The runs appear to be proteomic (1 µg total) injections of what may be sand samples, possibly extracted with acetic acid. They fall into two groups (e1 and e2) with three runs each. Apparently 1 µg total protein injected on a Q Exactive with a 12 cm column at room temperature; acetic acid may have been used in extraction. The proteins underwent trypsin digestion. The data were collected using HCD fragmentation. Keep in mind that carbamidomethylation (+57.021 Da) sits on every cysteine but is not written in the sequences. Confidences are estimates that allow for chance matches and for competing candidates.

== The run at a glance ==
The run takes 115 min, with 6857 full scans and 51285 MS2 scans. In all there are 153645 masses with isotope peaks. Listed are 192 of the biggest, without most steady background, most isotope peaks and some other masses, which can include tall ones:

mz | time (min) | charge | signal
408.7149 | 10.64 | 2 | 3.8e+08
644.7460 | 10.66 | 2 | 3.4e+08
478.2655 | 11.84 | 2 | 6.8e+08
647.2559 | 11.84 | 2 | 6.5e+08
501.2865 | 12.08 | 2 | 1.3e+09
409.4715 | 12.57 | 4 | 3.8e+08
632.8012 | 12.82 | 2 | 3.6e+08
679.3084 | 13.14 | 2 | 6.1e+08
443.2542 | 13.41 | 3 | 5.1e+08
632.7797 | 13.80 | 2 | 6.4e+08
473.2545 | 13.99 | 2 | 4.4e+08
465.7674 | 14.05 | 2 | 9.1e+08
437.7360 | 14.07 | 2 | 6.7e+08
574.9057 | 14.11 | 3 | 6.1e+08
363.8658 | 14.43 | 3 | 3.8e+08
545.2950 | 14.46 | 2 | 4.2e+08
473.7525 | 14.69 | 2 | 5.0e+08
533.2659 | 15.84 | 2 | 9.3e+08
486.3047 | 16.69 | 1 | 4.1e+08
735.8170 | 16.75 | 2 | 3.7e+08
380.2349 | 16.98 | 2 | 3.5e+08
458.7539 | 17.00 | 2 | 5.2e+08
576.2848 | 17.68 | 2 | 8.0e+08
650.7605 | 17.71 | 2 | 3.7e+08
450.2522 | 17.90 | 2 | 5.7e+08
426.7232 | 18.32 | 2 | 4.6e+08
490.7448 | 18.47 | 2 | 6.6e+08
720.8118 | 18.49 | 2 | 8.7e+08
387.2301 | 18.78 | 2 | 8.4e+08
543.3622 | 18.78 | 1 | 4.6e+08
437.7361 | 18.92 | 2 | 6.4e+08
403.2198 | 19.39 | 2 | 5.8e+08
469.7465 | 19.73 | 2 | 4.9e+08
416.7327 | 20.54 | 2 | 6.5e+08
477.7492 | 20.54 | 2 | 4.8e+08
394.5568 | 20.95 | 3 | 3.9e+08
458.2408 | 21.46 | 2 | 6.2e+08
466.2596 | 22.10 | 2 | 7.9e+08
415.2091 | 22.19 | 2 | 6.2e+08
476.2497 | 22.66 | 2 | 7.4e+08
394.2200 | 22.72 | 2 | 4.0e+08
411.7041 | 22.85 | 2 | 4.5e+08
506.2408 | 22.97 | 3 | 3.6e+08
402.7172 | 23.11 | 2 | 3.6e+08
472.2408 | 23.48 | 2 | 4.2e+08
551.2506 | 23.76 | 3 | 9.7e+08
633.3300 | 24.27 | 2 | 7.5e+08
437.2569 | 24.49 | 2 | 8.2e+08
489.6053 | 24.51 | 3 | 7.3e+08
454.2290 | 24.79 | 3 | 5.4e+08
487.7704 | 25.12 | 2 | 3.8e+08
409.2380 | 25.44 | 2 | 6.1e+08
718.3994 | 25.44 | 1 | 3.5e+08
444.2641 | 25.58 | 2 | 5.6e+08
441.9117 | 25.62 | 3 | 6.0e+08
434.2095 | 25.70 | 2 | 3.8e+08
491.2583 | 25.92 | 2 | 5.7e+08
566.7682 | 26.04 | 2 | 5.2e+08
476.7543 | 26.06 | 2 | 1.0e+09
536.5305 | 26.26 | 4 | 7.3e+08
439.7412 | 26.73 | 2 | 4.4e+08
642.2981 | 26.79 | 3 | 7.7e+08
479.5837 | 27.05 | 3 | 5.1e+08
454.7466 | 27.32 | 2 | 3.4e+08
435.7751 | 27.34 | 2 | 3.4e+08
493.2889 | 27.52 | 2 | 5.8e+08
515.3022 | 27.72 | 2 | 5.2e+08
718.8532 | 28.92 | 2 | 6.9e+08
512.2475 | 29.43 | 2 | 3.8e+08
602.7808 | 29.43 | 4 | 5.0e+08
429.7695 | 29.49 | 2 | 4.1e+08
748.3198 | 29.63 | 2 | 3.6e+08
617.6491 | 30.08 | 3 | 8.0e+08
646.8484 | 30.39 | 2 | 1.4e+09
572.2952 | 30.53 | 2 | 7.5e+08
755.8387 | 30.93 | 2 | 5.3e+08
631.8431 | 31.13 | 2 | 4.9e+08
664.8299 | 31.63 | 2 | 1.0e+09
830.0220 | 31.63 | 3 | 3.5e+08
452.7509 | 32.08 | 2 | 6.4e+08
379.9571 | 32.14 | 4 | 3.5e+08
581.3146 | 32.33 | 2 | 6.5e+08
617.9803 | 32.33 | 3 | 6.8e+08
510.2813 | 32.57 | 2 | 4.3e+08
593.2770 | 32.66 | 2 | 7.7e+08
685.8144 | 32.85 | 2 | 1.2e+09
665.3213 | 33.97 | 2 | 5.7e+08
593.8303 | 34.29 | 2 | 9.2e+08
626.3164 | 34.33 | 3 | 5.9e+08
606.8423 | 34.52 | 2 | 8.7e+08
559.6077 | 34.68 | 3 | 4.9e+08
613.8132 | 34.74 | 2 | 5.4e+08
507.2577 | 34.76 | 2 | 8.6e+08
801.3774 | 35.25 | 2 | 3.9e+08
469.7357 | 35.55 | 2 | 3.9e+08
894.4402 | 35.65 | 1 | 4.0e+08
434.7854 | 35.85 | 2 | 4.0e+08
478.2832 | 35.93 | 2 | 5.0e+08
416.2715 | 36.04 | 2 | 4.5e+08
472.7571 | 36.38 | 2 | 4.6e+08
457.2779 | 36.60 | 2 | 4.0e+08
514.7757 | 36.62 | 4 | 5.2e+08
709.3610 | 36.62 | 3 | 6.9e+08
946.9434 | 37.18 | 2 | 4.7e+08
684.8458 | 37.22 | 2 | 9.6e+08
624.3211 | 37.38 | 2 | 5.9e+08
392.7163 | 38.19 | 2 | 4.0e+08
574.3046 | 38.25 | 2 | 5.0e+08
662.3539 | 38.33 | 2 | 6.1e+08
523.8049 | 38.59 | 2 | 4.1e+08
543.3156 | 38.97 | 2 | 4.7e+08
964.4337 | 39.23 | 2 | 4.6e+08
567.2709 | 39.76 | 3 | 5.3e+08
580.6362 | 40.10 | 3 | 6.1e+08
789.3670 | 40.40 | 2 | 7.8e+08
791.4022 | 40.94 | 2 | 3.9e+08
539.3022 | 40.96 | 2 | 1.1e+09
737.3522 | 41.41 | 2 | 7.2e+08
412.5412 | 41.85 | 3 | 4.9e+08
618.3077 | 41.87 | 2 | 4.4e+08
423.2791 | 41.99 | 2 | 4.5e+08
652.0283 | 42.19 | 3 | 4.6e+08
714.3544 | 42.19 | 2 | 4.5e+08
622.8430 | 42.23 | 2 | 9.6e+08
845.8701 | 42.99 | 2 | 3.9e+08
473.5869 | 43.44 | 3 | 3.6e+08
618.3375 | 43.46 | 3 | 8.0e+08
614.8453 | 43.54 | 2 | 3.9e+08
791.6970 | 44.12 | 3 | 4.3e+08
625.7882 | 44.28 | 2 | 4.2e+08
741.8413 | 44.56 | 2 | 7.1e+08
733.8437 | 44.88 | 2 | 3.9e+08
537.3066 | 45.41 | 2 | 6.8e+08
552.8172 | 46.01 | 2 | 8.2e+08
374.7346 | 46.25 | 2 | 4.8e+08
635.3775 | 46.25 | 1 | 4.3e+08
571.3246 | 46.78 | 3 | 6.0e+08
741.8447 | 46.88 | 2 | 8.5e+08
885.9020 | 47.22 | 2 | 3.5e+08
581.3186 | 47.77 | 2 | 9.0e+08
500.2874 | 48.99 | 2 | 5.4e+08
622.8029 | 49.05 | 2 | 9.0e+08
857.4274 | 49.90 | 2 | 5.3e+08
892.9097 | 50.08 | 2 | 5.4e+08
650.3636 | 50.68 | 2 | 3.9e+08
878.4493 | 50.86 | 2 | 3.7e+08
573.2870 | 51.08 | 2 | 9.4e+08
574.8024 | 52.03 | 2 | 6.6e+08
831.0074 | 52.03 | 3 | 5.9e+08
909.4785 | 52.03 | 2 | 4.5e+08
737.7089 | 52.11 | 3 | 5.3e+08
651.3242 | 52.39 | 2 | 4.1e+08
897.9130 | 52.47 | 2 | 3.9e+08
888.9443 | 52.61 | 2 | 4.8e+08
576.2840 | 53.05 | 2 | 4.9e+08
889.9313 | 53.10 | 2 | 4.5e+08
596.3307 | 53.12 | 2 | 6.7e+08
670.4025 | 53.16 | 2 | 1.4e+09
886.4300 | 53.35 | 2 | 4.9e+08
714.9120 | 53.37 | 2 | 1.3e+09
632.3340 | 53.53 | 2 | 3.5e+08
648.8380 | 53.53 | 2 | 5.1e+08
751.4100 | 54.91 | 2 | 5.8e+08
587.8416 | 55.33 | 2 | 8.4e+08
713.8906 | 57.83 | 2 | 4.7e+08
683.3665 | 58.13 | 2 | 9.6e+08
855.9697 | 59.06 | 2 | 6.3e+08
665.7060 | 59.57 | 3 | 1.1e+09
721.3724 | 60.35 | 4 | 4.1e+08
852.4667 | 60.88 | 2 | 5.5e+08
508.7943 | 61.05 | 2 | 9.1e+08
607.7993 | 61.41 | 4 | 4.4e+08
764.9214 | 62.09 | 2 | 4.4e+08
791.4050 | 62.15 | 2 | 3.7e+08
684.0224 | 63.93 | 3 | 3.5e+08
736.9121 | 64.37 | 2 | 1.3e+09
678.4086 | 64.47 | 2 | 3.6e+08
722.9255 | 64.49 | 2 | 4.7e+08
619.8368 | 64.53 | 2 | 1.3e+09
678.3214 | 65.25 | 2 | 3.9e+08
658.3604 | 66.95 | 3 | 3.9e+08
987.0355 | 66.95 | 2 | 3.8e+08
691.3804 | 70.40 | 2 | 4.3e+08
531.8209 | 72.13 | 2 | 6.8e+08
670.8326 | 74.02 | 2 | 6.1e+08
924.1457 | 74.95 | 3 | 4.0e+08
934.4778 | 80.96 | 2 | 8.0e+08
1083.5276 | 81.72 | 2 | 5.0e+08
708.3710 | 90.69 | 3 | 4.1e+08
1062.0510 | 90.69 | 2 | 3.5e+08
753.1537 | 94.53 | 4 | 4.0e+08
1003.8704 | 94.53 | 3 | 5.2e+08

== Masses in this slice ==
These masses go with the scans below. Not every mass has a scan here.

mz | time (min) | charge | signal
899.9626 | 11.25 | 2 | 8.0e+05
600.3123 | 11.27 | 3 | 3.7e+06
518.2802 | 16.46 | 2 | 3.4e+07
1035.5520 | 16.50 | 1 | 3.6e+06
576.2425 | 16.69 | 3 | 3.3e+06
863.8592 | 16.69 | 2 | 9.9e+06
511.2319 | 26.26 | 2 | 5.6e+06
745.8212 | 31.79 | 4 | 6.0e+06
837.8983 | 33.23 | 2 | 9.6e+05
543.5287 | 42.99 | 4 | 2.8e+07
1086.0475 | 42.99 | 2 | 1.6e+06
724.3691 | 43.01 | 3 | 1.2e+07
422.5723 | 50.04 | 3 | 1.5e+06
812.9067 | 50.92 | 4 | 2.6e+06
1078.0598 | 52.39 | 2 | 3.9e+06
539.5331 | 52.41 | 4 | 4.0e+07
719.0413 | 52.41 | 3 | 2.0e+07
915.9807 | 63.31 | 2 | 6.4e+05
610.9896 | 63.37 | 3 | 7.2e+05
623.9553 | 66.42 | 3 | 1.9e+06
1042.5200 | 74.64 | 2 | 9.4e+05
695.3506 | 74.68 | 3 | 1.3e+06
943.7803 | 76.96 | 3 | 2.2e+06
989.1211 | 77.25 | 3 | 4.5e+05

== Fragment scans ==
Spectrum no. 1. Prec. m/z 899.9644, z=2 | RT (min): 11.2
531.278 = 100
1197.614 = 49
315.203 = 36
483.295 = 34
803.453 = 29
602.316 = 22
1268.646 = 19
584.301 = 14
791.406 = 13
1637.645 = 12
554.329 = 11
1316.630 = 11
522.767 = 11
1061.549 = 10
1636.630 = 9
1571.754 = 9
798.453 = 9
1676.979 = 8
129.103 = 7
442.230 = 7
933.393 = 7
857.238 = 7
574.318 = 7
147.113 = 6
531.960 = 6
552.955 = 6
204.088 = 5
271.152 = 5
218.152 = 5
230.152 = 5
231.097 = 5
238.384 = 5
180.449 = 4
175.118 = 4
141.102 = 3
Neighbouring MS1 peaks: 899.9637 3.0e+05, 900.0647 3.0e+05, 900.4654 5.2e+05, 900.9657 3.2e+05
Fragment assignments: y1-H2O (129.103); y1 (147.113); y2 (218.152); b2 (230.152); int(TE) (231.097); y3 (315.203); b4-H2O (442.230); y5 (483.295); b5 (531.278); y6 (554.329); a6 (574.318); b6-H2O (584.301); b6 (602.316); b16²⁺ (791.406); y12 (1197.614); y13 (1268.646); b13 (1316.630)
Top candidate: KTETAAPETTQSAPAPAK
Certainty: fairly high, 90%
Lower-ranked matches: n/a

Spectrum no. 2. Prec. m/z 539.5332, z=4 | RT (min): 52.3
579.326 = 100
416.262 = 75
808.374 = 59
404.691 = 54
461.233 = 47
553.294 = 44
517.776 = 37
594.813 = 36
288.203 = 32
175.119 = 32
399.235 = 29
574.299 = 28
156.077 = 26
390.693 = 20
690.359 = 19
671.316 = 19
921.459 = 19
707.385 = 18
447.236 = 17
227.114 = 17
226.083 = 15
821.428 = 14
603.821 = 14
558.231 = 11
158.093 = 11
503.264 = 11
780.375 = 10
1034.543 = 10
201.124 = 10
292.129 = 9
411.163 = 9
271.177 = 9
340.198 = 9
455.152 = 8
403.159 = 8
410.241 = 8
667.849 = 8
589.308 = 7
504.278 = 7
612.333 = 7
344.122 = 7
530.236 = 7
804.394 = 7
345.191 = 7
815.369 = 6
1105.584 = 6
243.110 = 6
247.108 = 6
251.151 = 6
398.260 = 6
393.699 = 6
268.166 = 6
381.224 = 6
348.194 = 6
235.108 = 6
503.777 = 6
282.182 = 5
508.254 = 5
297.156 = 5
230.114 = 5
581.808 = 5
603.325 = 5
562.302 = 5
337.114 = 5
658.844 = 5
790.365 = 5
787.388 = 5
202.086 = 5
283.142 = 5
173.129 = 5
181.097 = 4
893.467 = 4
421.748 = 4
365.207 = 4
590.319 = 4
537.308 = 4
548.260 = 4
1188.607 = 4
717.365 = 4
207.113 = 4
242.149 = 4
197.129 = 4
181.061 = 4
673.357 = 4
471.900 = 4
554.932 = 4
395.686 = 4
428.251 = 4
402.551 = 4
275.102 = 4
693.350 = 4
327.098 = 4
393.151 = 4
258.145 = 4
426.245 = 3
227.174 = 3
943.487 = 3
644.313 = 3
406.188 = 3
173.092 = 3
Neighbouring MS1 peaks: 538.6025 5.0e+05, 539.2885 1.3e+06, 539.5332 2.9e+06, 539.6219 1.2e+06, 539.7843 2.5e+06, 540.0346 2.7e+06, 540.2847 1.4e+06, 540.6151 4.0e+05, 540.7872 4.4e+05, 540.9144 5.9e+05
Fragment assignments: y1-NH3 (158.093); int(AT) (173.092); y1 (175.119); int(IL) (227.174); int(TQ) (230.114); int(QL) (242.149); int(QN) (243.110); int(LH) (251.151); y2-NH3 (271.177); y2 (288.203); int(QY) (292.129); b4-H2O (393.151); b7-H2O²⁺ (395.686); y3-NH3 (399.235); b7²⁺ (404.691); b4 (411.163); y3 (416.262); b8²⁺ (461.233); b9²⁺ (517.776); a5 (530.236); b10²⁺ (553.294); b5 (558.231); y4-NH3 (562.302); y4 (579.326); b11-H2O²⁺ (594.813); b11²⁺ (603.821); b12-H2O²⁺ (658.844); b12²⁺ (667.849); b6 (671.316); y5-NH3 (690.359); y5 (707.385); a7 (780.375); b7-H2O (790.365); y6-NH3 (804.394); b7 (808.374); y6 (821.428); a8 (893.467); b8 (921.459); b9 (1034.543); b10 (1105.584); b11-H2O (1188.607)
Top candidate: DGTHFLHILATQNQYQLR
Certainty: high, 99%
Lower-ranked matches: n/a

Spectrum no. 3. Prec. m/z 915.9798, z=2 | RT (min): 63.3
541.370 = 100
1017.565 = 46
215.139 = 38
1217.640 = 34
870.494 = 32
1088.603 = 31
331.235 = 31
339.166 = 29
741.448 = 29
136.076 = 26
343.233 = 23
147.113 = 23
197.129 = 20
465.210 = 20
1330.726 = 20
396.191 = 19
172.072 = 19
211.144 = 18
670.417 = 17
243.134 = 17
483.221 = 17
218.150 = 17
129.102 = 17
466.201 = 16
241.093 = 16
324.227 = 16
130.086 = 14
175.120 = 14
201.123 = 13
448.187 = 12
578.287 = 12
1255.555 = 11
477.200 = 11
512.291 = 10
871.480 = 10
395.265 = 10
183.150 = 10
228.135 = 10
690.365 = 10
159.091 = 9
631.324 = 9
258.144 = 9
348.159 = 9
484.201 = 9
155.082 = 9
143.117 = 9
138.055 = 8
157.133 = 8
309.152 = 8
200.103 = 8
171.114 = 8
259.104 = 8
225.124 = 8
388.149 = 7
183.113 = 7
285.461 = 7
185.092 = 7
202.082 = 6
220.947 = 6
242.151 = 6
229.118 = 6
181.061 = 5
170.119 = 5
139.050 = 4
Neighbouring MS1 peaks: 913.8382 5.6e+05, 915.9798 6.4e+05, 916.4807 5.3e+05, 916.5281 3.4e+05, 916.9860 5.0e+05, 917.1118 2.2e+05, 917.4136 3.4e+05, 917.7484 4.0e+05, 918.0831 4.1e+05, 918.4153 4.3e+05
Fragment assignments: y1-H2O (129.102); y1-NH3 (130.086); y1 (147.113); int(NG) (172.072); int(PL-CO) (183.150); y2-NH3 (201.123); int(PL) (211.144); a2 (215.139); y2 (218.150); b2-H2O (225.124); int(IN) (228.135); int(NGS-H2O) (241.093); b2 (243.134); int(GSL) (258.144); int(NGS) (259.104); int(PLL) (324.227); y3 (331.235); b3-H2O (339.166); int(EAF) (348.159); int(PLLA) (395.265); b4-H2O (396.191); int(EAFE) (477.200); b5-H2O (483.221); b5-NH3 (484.201); y5 (541.370); y6 (670.417); y7 (741.448); y8 (870.494); y9 (1017.565); y10 (1088.603); y11 (1217.640); y12 (1330.726)
Top candidate: EINGSLEAFEAEPLLAK
Certainty: high, 99%
Lower-ranked matches: n/a

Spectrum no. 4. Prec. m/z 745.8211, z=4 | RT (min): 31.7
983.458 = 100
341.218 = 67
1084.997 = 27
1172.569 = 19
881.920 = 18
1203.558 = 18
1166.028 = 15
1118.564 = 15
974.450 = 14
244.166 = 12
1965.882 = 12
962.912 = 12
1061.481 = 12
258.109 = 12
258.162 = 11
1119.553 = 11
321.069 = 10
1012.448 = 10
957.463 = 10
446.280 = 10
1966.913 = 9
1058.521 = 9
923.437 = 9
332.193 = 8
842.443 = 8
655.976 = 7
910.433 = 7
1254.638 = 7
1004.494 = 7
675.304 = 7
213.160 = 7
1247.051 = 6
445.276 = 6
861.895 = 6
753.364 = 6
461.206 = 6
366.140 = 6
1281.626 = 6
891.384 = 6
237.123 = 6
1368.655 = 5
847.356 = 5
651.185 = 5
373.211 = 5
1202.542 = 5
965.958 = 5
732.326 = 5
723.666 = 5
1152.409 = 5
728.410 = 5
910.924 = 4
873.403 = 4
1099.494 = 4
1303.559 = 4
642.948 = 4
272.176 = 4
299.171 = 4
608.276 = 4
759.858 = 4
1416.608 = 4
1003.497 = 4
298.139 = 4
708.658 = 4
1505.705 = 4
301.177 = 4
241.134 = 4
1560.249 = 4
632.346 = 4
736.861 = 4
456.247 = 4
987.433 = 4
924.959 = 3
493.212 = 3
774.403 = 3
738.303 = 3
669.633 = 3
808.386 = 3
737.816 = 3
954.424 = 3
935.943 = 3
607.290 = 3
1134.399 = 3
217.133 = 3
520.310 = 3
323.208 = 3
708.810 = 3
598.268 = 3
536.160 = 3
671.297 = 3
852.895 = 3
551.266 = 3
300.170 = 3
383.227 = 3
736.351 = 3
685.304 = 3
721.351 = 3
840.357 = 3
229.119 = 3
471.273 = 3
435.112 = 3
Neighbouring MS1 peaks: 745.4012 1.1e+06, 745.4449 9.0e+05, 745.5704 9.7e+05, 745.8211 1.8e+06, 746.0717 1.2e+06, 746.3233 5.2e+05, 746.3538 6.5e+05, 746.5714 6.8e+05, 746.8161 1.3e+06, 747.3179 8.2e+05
Fragment assignments: -
Top candidate: unassigned

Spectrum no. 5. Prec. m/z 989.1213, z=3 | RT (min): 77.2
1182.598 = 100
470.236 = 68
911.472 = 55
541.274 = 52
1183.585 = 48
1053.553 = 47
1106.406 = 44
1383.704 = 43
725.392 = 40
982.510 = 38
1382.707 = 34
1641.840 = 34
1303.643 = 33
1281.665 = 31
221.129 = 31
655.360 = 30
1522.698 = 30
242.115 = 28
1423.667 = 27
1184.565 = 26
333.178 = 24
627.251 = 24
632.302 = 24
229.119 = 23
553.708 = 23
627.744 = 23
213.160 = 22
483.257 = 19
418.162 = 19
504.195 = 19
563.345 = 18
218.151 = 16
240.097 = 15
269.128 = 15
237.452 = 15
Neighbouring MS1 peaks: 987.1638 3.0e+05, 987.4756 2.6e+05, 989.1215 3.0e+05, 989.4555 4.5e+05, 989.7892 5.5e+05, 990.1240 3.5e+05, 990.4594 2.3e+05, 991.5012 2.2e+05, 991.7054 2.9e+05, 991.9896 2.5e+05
Fragment assignments: int(VE) (229.119); b3-NH3 (240.097); y3 (333.178); y4 (470.236); y5 (541.274); y7 (725.392); y8 (911.472); y9 (982.510); y10 (1053.553); b10 (1106.406); y11 (1182.598); y12 (1281.665); y13 (1382.707); y13 M+1 (1383.704); y16 (1641.840)
Top candidate: AQGQCGSCWAFASTATVEAAWAIAHGEK
Certainty: fairly high, 90%
Lower-ranked matches: n/a

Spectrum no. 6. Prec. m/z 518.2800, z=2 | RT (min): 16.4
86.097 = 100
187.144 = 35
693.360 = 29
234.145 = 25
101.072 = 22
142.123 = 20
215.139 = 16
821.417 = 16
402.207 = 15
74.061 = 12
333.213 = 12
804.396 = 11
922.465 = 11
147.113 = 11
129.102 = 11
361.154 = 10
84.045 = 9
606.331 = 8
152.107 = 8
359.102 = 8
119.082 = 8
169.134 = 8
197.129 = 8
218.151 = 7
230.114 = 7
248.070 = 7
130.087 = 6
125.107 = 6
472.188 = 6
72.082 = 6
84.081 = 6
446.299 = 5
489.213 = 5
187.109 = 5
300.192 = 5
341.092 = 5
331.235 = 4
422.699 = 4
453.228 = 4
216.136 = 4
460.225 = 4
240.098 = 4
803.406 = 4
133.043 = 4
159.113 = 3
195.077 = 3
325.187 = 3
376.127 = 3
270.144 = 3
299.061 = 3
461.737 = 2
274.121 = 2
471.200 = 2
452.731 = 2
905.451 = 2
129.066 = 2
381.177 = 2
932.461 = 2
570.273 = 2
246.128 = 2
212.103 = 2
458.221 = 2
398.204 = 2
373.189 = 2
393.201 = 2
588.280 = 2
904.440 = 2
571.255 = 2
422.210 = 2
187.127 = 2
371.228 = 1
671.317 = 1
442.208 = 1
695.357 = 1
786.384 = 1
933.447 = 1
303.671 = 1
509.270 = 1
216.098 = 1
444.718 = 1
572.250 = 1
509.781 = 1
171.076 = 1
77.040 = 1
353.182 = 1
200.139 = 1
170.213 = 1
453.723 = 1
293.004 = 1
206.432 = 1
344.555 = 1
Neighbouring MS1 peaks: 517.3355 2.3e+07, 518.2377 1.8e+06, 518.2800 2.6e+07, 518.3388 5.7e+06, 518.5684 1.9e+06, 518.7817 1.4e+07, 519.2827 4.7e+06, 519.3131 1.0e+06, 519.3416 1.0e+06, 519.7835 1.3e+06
Fragment assignments: imm. V (72.082); imm. T (74.061); imm. Q-NH3 (84.045); imm. K-NH3 (84.081); imm. L/I (86.097); imm. Q (101.072); y1-H2O (129.102); y1-NH3 (130.087); imm. C(cam) (133.043); y1 (147.113); int(VS-CO) (159.113); int(VS) (187.109); a2 (187.144); b2-H2O (197.129); int(TQ-H2O) (212.103); b2 (215.139); int(QS) (216.098); y2-H2O (216.136); int(TQ) (230.114); y2 (234.145); int(CL-CO) (246.128); int(SC) (248.070); int(CL) (274.121); int(LVS) (300.192); y5²⁺ (303.671); b3-H2O (325.187); y3 (333.213); int(SCL) (361.154); int(CLV) (373.189); int(QSC) (376.127); y7-H2O²⁺ (402.207); y4 (446.299); y8-H2O²⁺ (452.731); y8-NH3²⁺ (453.228); int(SCLV) (460.225); y8²⁺ (461.737); int(QSCL) (489.213); precursor-H2O²⁺ (509.270); b5-H2O (572.250); y5 (606.331); y6 (693.360); y7-H2O (803.406); y7-NH3 (804.396); y7 (821.417); y8 (922.465)
Top candidate: LTQSCLVSK
Certainty: high, 99%
Lower-ranked matches: n/a

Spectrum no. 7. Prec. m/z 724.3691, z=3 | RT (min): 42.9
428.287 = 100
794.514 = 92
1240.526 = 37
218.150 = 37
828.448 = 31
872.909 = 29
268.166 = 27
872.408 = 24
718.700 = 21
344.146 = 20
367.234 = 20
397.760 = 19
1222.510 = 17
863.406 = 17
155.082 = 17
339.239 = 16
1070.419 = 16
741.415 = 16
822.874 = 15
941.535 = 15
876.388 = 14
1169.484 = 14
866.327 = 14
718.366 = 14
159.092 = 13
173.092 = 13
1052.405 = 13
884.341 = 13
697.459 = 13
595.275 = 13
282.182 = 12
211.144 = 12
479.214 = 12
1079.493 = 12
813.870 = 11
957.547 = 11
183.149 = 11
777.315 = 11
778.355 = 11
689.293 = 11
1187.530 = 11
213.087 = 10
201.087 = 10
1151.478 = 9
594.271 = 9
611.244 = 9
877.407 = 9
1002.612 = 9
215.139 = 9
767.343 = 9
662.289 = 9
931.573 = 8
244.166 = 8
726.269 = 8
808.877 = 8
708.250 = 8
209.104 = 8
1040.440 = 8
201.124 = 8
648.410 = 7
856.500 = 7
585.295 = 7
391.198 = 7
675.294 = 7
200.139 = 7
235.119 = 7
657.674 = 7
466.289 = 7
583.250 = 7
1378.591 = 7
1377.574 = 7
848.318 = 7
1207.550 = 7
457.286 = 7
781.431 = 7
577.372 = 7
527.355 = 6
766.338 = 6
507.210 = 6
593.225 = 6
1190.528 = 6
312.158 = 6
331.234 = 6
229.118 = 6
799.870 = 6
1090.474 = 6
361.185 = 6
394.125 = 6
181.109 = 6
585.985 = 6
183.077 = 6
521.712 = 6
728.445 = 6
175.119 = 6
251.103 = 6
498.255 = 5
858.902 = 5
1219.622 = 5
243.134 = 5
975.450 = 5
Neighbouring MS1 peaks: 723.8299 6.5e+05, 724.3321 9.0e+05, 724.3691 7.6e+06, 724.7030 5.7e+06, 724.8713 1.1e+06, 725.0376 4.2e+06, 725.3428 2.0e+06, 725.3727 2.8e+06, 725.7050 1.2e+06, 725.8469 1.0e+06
Fragment assignments: int(PG) (155.082); imm. W (159.092); a2 (173.092); int(AH-CO) (181.109); b2-H2O (183.077); int(PL-CO) (183.149); y2-H2O (200.139); b2 (201.087); y2-NH3 (201.124); int(AH) (209.104); int(PL) (211.144); y2 (218.150); int(HP) (235.119); int(PGL) (268.166); int(PLA) (282.182); y3 (331.234); int(PGLV) (367.234); y8²⁺ (397.760); y4 (428.287); y9²⁺ (466.289); y5 (527.355); int(PGLVPL) (577.372); a6 (583.250); b6-H2O (593.225); b6 (611.244); y19³⁺ (657.674); b13²⁺ (689.293); y7 (697.459); precursor-H2O³⁺ (718.366); precursor-NH3³⁺ (718.700); b7 (726.269); b15²⁺ (766.338); y8 (794.514); b16-H2O²⁺ (813.870); b16²⁺ (822.874); b17-H2O²⁺ (863.406); b9-H2O (866.327); b17²⁺ (872.408); b17²⁺ M+1 (872.909); b9 (884.341); y9 (931.573); y10 (1002.612); b10-H2O (1052.405); b10 (1070.419); b11-H2O (1151.478); b11 (1169.484); b12-H2O (1222.510); b12 (1240.526); b13 (1377.574)
Top candidate: EATDGHDGTWVAHPGLVPLAK
Certainty: high, 99%
Lower-ranked matches: n/a
Likely interfering peptide: TGTPDVVDWDADR/2 at m/z 723.83, with y1 (175.119); y3 (361.185); y5 (662.289); y6 (777.315); y7 (876.388); y8 (975.450); y9 (1090.474); y10 (1187.530)

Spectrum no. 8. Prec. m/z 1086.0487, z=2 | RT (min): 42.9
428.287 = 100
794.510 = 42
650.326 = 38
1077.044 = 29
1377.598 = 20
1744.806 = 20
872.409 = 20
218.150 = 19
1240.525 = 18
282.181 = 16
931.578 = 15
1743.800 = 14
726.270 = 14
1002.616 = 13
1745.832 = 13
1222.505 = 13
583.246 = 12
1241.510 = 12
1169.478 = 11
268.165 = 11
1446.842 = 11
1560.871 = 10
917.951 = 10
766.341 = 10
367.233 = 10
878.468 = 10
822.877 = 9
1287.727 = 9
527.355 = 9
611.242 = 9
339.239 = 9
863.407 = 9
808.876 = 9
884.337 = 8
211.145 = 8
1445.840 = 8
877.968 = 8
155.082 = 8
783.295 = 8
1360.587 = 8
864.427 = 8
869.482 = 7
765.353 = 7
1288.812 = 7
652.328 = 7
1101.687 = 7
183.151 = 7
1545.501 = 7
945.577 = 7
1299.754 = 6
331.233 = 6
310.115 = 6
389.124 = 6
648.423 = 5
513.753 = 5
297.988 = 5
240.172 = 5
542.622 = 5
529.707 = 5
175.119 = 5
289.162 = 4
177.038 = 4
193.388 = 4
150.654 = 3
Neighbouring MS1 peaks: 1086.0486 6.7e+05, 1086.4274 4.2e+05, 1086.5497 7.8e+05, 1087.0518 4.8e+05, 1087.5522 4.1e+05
Same neutral mass as scan 7, in a different charge state and at about the same time. Shared peaks include scan 7's b17²⁺, y2, y3, y4, y5, y8, y9 and y10.
Fragment assignments: int(PG) (155.082); int(PL-CO) (183.151); int(PL) (211.145); y2 (218.150); int(PGL) (268.165); int(PLA) (282.181); int(DGH) (310.115); y3 (331.233); int(PGLV) (367.233); y4 (428.287); y5 (527.355); a6 (583.246); b6 (611.242); b7 (726.270); b15²⁺ (766.341); b8 (783.295); y8 (794.510); b16²⁺ (822.877); b17-H2O²⁺ (863.407); b17²⁺ (872.409); y17²⁺ (877.968); y17²⁺ M+1 (878.468); b9 (884.337); y9 (931.578); y10 (1002.616); precursor-H2O²⁺ (1077.044); y11 (1101.687); b11 (1169.478); b12-H2O (1222.505); b12 (1240.525); b13 (1377.598); y14 (1445.840); y14 M+1 (1446.842); y15 (1560.871); b17 (1743.800); b17 M+1 (1744.806)
Top candidate: EATDGHDGTWVAHPGLVPLAK
Certainty: high, 99%
Lower-ranked matches: n/a

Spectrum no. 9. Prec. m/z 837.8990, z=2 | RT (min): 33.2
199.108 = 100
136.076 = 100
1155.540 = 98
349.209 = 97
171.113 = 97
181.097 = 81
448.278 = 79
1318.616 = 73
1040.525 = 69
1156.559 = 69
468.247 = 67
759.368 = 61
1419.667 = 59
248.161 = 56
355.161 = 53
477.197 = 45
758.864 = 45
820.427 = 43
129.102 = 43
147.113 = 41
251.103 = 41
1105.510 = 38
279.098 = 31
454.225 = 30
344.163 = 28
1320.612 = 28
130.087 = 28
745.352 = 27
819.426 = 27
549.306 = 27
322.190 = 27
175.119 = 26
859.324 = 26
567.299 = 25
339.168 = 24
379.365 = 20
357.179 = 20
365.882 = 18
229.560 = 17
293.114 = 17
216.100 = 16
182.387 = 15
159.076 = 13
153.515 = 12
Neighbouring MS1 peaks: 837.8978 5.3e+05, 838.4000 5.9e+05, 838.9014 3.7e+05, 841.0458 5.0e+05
Fragment assignments: y1-H2O (129.102); y1-NH3 (130.087); imm. Y (136.076); y1 (147.113); b2 (159.076); int(PT-CO) (171.113); int(PT-H2O) (181.097); int(PT) (199.108); y2 (248.161); int(YD-CO) (251.103); int(YD) (279.098); b4-H2O (339.168); y3 (349.209); b4 (357.179); y4 (448.278); y8-H2O²⁺ (468.247); int(PTYD) (477.197); y13²⁺ (758.864); y13²⁺ M+1 (759.368); y9 (1040.525); y11 (1318.616); y12 (1419.667)
Top candidate: ASPTYDSDNYIVTTK
Certainty: high, 99%
Lower-ranked matches: n/a

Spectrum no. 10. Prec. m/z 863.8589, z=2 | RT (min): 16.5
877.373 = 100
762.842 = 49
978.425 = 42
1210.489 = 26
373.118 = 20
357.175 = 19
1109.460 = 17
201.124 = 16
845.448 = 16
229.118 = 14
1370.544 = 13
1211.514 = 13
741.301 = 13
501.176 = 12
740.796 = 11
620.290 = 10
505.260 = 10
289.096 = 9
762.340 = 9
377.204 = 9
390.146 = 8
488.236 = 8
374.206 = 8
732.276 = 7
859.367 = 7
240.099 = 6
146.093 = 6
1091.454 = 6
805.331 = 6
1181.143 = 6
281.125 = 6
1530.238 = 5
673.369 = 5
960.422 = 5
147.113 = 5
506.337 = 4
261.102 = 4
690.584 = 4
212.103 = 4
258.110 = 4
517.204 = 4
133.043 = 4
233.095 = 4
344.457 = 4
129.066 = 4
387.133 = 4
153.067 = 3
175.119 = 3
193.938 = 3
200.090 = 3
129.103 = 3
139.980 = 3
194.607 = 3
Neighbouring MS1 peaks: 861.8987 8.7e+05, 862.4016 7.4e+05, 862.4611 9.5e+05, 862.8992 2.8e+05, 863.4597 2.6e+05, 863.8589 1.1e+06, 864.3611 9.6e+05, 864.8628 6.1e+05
Fragment assignments: y1-H2O (129.103); imm. C(cam) (133.043); y1 (147.113); a2 (201.124); b2 (229.118); int(TM) (233.095); int(EQ-H2O) (240.099); int(EQ) (258.110); int(QC-CO) (261.102); int(QC) (289.096); b3 (357.175); int(PCD) (373.118); y3 (377.204); int(QCT) (390.146); y4-NH3 (488.236); int(PCDQ) (501.176); y4 (505.260); b4 (517.204); y5 (620.290); b6-NH3 (732.276); y12-H2O²⁺ (740.796); y12-NH3²⁺ (741.301); y13-H2O²⁺ (805.331); y7-H2O (859.367); y7 (877.373); y8-H2O (960.422); y8 (978.425); y9-H2O (1091.454); y9 (1109.460); y10 (1210.489); y11 (1370.544)
Top candidate: VEQCTMTPCDQTEK
Certainty: high, 99%
Lower-ranked matches: n/a

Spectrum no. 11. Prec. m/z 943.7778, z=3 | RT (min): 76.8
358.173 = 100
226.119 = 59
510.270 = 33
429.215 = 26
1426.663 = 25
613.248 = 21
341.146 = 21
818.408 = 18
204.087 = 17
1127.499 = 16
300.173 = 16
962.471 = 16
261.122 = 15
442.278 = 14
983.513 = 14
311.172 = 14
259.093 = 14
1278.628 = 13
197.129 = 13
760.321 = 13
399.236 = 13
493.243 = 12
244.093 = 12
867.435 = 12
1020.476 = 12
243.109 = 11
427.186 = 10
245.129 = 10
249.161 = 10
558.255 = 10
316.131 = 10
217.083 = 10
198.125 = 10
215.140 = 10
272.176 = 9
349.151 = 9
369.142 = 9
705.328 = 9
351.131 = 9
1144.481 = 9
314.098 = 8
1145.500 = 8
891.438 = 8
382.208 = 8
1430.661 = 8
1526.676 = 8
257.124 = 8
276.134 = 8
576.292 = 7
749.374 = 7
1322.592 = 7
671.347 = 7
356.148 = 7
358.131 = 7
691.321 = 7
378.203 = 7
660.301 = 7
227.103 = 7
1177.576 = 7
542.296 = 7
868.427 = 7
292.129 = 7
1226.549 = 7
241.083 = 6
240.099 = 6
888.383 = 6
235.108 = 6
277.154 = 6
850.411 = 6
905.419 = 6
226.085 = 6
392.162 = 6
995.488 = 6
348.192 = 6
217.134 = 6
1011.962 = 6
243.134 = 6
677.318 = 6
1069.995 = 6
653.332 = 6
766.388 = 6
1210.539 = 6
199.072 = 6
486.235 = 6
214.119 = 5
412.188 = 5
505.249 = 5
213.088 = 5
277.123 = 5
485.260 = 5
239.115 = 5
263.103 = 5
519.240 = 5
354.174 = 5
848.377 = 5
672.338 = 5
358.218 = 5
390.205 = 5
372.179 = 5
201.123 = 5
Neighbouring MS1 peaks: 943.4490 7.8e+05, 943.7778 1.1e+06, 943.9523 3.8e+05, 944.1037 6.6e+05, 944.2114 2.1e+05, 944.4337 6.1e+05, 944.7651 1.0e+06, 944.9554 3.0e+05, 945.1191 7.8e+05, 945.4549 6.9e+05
Fragment assignments: y2-H2O (243.109); y2-NH3 (244.093); y2 (261.122); a2 (272.176); b2 (300.173); int(PVN) (311.172); y3-NH3 (341.146); int(PEE) (356.148); y3 (358.173); int(ELE) (372.179); int(PVNA) (382.208); int(LEF) (390.205); int(PEEA) (427.186); b3 (429.215); y4 (486.235); int(PVNAQ) (510.270); b4 (542.296); int(WELE) (558.255); int(PEEAAD) (613.248); b5-H2O (653.332); b5 (671.347); b6 (818.408); y8-NH3 (850.411); y8 (867.435); y9 (995.488); b10-H2O (1226.549); b12 (1430.661)
Top candidate: IWELEFPEEAADFQQQPVNAQPQN via the M+1 peak
Certainty: medium, 75%
Lower-ranked matches: IWELEFPEEAADFQQ[Deamidated]QPVNAQPQN, very low, 5%; something unlisted, very low, 20%

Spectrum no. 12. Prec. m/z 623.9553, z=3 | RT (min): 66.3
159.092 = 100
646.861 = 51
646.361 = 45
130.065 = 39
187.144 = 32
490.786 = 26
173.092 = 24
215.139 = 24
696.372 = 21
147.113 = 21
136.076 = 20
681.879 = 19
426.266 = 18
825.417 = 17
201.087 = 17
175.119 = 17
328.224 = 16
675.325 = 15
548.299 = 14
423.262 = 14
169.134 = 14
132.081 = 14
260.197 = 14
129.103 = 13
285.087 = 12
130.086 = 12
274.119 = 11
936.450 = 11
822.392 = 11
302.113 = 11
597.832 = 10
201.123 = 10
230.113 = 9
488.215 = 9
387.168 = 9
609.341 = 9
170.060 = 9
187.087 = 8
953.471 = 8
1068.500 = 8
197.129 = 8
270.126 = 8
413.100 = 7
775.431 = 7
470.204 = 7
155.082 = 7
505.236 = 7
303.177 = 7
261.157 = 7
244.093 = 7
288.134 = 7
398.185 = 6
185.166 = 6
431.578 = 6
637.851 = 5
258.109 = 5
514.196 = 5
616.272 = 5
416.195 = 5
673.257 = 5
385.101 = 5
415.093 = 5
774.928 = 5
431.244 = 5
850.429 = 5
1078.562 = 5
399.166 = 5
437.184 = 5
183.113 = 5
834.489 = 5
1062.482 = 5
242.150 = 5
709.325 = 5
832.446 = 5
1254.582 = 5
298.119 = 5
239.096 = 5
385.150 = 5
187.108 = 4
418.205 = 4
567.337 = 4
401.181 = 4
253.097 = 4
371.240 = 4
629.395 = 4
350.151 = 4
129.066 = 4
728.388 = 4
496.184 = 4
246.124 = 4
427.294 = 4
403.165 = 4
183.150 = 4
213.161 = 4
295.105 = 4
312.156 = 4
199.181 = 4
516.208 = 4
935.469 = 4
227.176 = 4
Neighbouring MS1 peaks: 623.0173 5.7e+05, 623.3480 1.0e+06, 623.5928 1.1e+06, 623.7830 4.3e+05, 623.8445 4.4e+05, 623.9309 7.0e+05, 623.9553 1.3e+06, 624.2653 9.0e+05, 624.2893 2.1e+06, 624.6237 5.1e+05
Fragment assignments: -
Top candidate: not identified

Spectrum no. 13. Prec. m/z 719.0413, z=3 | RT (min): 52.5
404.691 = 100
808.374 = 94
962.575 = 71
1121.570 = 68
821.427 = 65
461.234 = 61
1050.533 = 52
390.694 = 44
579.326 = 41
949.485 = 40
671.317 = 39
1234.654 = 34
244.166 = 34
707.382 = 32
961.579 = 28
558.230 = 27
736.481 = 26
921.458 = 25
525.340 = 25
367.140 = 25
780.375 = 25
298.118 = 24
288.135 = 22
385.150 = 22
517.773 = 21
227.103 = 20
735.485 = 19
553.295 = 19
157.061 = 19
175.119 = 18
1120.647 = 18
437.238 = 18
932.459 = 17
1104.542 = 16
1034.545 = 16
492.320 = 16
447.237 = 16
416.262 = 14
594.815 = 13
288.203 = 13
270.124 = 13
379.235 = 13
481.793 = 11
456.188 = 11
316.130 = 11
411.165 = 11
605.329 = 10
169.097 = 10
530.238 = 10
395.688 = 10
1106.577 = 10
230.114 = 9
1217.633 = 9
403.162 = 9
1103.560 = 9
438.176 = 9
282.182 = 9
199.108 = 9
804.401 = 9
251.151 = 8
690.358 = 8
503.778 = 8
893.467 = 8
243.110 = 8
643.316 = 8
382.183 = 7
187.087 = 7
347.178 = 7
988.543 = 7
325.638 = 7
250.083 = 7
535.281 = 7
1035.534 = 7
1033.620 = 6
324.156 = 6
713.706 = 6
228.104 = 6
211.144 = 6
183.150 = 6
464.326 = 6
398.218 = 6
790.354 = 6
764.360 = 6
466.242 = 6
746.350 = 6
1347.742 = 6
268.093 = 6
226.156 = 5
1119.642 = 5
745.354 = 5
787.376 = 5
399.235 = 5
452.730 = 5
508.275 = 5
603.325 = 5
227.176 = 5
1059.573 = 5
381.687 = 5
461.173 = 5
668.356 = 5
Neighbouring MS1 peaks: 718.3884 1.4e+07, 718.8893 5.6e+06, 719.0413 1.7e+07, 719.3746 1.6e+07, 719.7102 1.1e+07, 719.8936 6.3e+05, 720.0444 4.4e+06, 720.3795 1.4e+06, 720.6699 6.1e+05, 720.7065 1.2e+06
Same neutral mass as scan 2, at another charge and at about the same time. Shared peaks include scan 2's b9²⁺, b10²⁺, y1, y2, y3, y4, y5 and y6.
Fragment assignments: y1 (175.119); int(IL) (227.176); int(TQ) (230.114); int(QN) (243.110); int(LH) (251.151); y2 (288.203); b7-H2O²⁺ (395.688); int(HFL) (398.218); y3-NH3 (399.235); b7²⁺ (404.691); b4 (411.165); y3 (416.262); b8²⁺ (461.234); b9²⁺ (517.773); a5 (530.238); int(HFLH) (535.281); b10²⁺ (553.295); b5 (558.230); y4 (579.326); b11-H2O²⁺ (594.815); a6 (643.316); b6 (671.317); y5-NH3 (690.358); y5 (707.382); a7 (780.375); y6-NH3 (804.401); b7 (808.374); y6 (821.427); a8 (893.467); b8 (921.458); y7-NH3 (932.459); y7 (949.485); b9 (1034.545); y8 (1050.533); y9-H2O (1103.560); y9-NH3 (1104.542); y9 (1121.570); y10-NH3 (1217.633); y10 (1234.654); y11 (1347.742)
Top candidate: DGTHFLHILATQNQYQLR
Certainty: high, 99%
Lower-ranked matches: n/a

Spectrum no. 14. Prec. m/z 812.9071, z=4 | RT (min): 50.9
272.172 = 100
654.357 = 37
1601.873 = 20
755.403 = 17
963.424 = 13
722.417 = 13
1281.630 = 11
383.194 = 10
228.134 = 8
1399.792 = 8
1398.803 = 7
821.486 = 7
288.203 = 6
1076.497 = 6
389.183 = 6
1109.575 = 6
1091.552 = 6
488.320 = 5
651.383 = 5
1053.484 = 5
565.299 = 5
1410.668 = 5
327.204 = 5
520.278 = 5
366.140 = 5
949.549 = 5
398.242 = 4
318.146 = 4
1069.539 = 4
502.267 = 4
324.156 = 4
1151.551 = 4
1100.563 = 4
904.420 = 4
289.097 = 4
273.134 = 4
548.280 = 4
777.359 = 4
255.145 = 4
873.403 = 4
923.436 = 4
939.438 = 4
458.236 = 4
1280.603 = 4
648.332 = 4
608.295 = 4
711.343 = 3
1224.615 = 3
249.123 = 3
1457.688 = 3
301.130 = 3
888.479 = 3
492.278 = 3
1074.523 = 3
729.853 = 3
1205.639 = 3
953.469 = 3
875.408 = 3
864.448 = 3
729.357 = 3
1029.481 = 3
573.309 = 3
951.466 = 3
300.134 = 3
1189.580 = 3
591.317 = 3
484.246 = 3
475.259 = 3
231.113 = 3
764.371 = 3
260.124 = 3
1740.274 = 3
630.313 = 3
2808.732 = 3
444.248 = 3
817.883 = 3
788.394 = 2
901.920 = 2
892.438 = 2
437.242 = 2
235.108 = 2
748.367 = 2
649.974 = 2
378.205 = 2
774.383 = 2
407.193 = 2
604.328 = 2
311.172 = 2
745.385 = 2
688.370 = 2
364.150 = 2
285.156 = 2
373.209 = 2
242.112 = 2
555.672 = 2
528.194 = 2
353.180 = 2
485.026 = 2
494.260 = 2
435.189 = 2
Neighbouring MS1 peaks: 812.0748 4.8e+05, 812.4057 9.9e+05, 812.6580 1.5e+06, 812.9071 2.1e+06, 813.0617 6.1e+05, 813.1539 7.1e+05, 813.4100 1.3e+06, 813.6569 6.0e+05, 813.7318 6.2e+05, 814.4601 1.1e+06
Fragment assignments: b2-H2O (231.113); int(TSA-H2O) (242.112); b2 (249.123); y2-NH3 (255.145); int(TSA) (260.124); y2 (272.172); b3-H2O (318.146); int(PPE) (324.156); int(TSAL) (373.209); y7²⁺ (378.205); int(PVAD) (383.194); b4-H2O (389.183); b4 (407.193); int(PPEL) (437.242); y4 (458.236); b5-H2O (502.267); b5 (520.278); int(PPELQ) (565.299); b6-H2O (573.309); b6 (591.317); b7-H2O (630.313); b7 (648.332); y6 (654.357); b8 (745.385); y7 (755.403); y14-NH3²⁺ (788.394); b18-NH3²⁺ (923.436); y17²⁺ (953.469)
Top candidate: FTSALAGPPELQEGQQAHLECQVTPVADPR via the M+2 peak
Certainty: fairly high, 85%
Lower-ranked matches: something unlisted, very low, 15%

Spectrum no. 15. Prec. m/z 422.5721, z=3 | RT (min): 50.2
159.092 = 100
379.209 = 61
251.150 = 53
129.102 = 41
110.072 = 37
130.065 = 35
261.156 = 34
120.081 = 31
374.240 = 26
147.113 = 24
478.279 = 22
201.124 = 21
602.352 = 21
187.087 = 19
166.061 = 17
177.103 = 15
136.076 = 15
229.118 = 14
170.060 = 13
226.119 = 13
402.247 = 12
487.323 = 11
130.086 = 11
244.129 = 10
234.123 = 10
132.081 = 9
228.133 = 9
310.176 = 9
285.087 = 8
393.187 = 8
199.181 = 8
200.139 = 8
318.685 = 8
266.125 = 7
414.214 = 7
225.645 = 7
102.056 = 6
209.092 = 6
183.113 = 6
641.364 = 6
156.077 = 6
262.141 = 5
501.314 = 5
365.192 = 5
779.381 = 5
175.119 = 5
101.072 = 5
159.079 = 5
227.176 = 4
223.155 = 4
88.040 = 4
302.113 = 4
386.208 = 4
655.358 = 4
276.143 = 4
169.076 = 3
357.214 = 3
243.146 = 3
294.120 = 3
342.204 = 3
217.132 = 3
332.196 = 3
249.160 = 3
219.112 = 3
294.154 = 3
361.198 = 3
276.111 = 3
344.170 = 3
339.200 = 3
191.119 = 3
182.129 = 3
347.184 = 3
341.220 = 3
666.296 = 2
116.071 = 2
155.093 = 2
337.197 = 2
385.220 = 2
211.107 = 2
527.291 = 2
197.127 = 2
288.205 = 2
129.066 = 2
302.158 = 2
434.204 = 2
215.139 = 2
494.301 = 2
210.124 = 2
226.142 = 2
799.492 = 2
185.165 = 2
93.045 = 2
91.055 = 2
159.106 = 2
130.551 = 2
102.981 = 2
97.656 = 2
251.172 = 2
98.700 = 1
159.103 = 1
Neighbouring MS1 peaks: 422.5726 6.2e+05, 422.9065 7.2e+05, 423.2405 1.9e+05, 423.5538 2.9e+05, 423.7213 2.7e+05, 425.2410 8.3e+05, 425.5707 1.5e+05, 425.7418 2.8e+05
Fragment assignments: imm. D (88.040); imm. Q (101.072); imm. H (110.072); y1-H2O (129.102); y1-NH3 (130.086); y1 (147.113); imm. W (159.092); int(IL-CO) (199.181); int(QV-CO) (200.139); int(DI-CO) (201.124); a2 (223.155); int(IL) (227.176); int(QV) (228.133); int(DI) (229.118); y2-H2O (243.146); y2-NH3 (244.129); b2 (251.150); y2 (261.156); int(HQ) (266.125); int(WD) (302.113); int(ILN) (341.220); int(DIL) (342.204); y3-NH3 (357.214); b3-H2O (361.198); int(HQV) (365.192); y3 (374.240); b3 (379.209); y6-NH3²⁺ (386.208); int(QVW) (414.214); b4 (478.279); y4 (487.323); y5 (602.352); b6 (779.381)
Top candidate: IHQVWDILNK
Certainty: high, 99%
Lower-ranked matches: n/a

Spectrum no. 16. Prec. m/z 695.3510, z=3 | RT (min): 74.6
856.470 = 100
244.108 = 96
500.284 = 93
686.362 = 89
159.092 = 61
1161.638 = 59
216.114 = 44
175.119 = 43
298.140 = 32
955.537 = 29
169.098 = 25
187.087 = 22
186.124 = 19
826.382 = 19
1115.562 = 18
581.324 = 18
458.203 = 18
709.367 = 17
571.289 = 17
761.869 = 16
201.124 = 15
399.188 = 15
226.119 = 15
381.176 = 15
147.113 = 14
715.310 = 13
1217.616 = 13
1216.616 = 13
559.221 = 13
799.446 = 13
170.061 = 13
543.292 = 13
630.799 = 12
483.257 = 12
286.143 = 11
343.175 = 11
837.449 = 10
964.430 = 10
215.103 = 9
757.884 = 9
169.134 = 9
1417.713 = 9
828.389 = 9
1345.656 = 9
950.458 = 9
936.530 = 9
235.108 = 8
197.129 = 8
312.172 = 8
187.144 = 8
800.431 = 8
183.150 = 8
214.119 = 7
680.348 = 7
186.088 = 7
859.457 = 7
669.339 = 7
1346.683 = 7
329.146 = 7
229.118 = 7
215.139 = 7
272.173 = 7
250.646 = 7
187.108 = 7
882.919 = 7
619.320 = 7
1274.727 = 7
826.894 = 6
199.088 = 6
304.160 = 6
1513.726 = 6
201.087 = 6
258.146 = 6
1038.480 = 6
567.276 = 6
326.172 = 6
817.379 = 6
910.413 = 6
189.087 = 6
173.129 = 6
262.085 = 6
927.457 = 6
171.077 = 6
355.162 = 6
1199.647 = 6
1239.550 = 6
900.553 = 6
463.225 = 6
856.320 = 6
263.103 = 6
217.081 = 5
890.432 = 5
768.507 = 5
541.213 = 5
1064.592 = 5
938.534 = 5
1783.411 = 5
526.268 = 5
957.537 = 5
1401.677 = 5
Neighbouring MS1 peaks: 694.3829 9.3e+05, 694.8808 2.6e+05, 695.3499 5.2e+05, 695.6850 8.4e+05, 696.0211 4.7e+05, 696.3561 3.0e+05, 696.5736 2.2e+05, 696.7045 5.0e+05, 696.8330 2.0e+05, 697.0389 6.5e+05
Fragment assignments: imm. W (159.092); int(PA) (169.098); int(PV-CO) (169.134); y1 (175.119); int(VD-CO) (187.108); int(PV) (197.129); int(AE) (201.087); int(DI-CO) (201.124); int(VD) (215.103); a2 (216.114); int(DI) (229.118); b2 (244.108); y4²⁺ (250.646); int(TC) (262.085); int(PAE) (298.140); y2 (304.160); int(DIP) (326.172); b3 (343.175); int(PAET) (399.188); b4 (458.203); y4-NH3 (483.257); y4 (500.284); a5 (543.292); int(PAETC) (559.221); b5 (571.289); y5-NH3 (669.339); y5 (686.362); y6 (799.446); y7 (856.470); y8 (955.537); y9 (1115.562); y10 (1216.616); y10 M+1 (1217.616); y11 (1345.656)
Top candidate: GWVDIPAETCVGIWPVER
Certainty: high, 98%
Lower-ranked matches: n/a

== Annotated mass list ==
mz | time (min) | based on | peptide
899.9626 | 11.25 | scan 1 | KTETAAPETTQSAPAPAK
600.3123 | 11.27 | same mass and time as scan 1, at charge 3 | KTETAAPETTQSAPAPAK
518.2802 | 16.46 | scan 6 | LTQSCLVSK
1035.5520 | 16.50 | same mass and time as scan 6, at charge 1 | LTQSCLVSK
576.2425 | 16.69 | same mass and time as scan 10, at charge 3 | VEQCTMTPCDQTEK
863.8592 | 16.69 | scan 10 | VEQCTMTPCDQTEK
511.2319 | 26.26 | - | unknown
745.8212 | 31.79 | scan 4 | unknown
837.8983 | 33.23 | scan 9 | ASPTYDSDNYIVTTK
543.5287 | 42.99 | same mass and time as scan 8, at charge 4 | EATDGHDGTWVAHPGLVPLAK
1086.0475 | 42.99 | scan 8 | EATDGHDGTWVAHPGLVPLAK
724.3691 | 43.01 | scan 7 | EATDGHDGTWVAHPGLVPLAK
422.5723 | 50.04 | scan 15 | IHQVWDILNK
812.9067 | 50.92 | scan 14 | FTSALAGPPELQEGQQAHLECQVTPVADPR via the M+2 peak
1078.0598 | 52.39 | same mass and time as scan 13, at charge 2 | DGTHFLHILATQNQYQLR
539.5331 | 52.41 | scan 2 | DGTHFLHILATQNQYQLR
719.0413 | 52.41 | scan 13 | DGTHFLHILATQNQYQLR
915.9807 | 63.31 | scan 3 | EINGSLEAFEAEPLLAK
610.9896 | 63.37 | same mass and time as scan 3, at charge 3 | EINGSLEAFEAEPLLAK
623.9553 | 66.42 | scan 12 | unknown
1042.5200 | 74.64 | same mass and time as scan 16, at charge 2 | GWVDIPAETCVGIWPVER
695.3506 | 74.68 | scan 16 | GWVDIPAETCVGIWPVER
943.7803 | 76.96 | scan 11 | IWELEFPEEAADFQQQPVNAQPQN via the M+1 peak (uncertain)
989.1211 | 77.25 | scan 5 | AQGQCGSCWAFASTATVEAAWAIAHGEK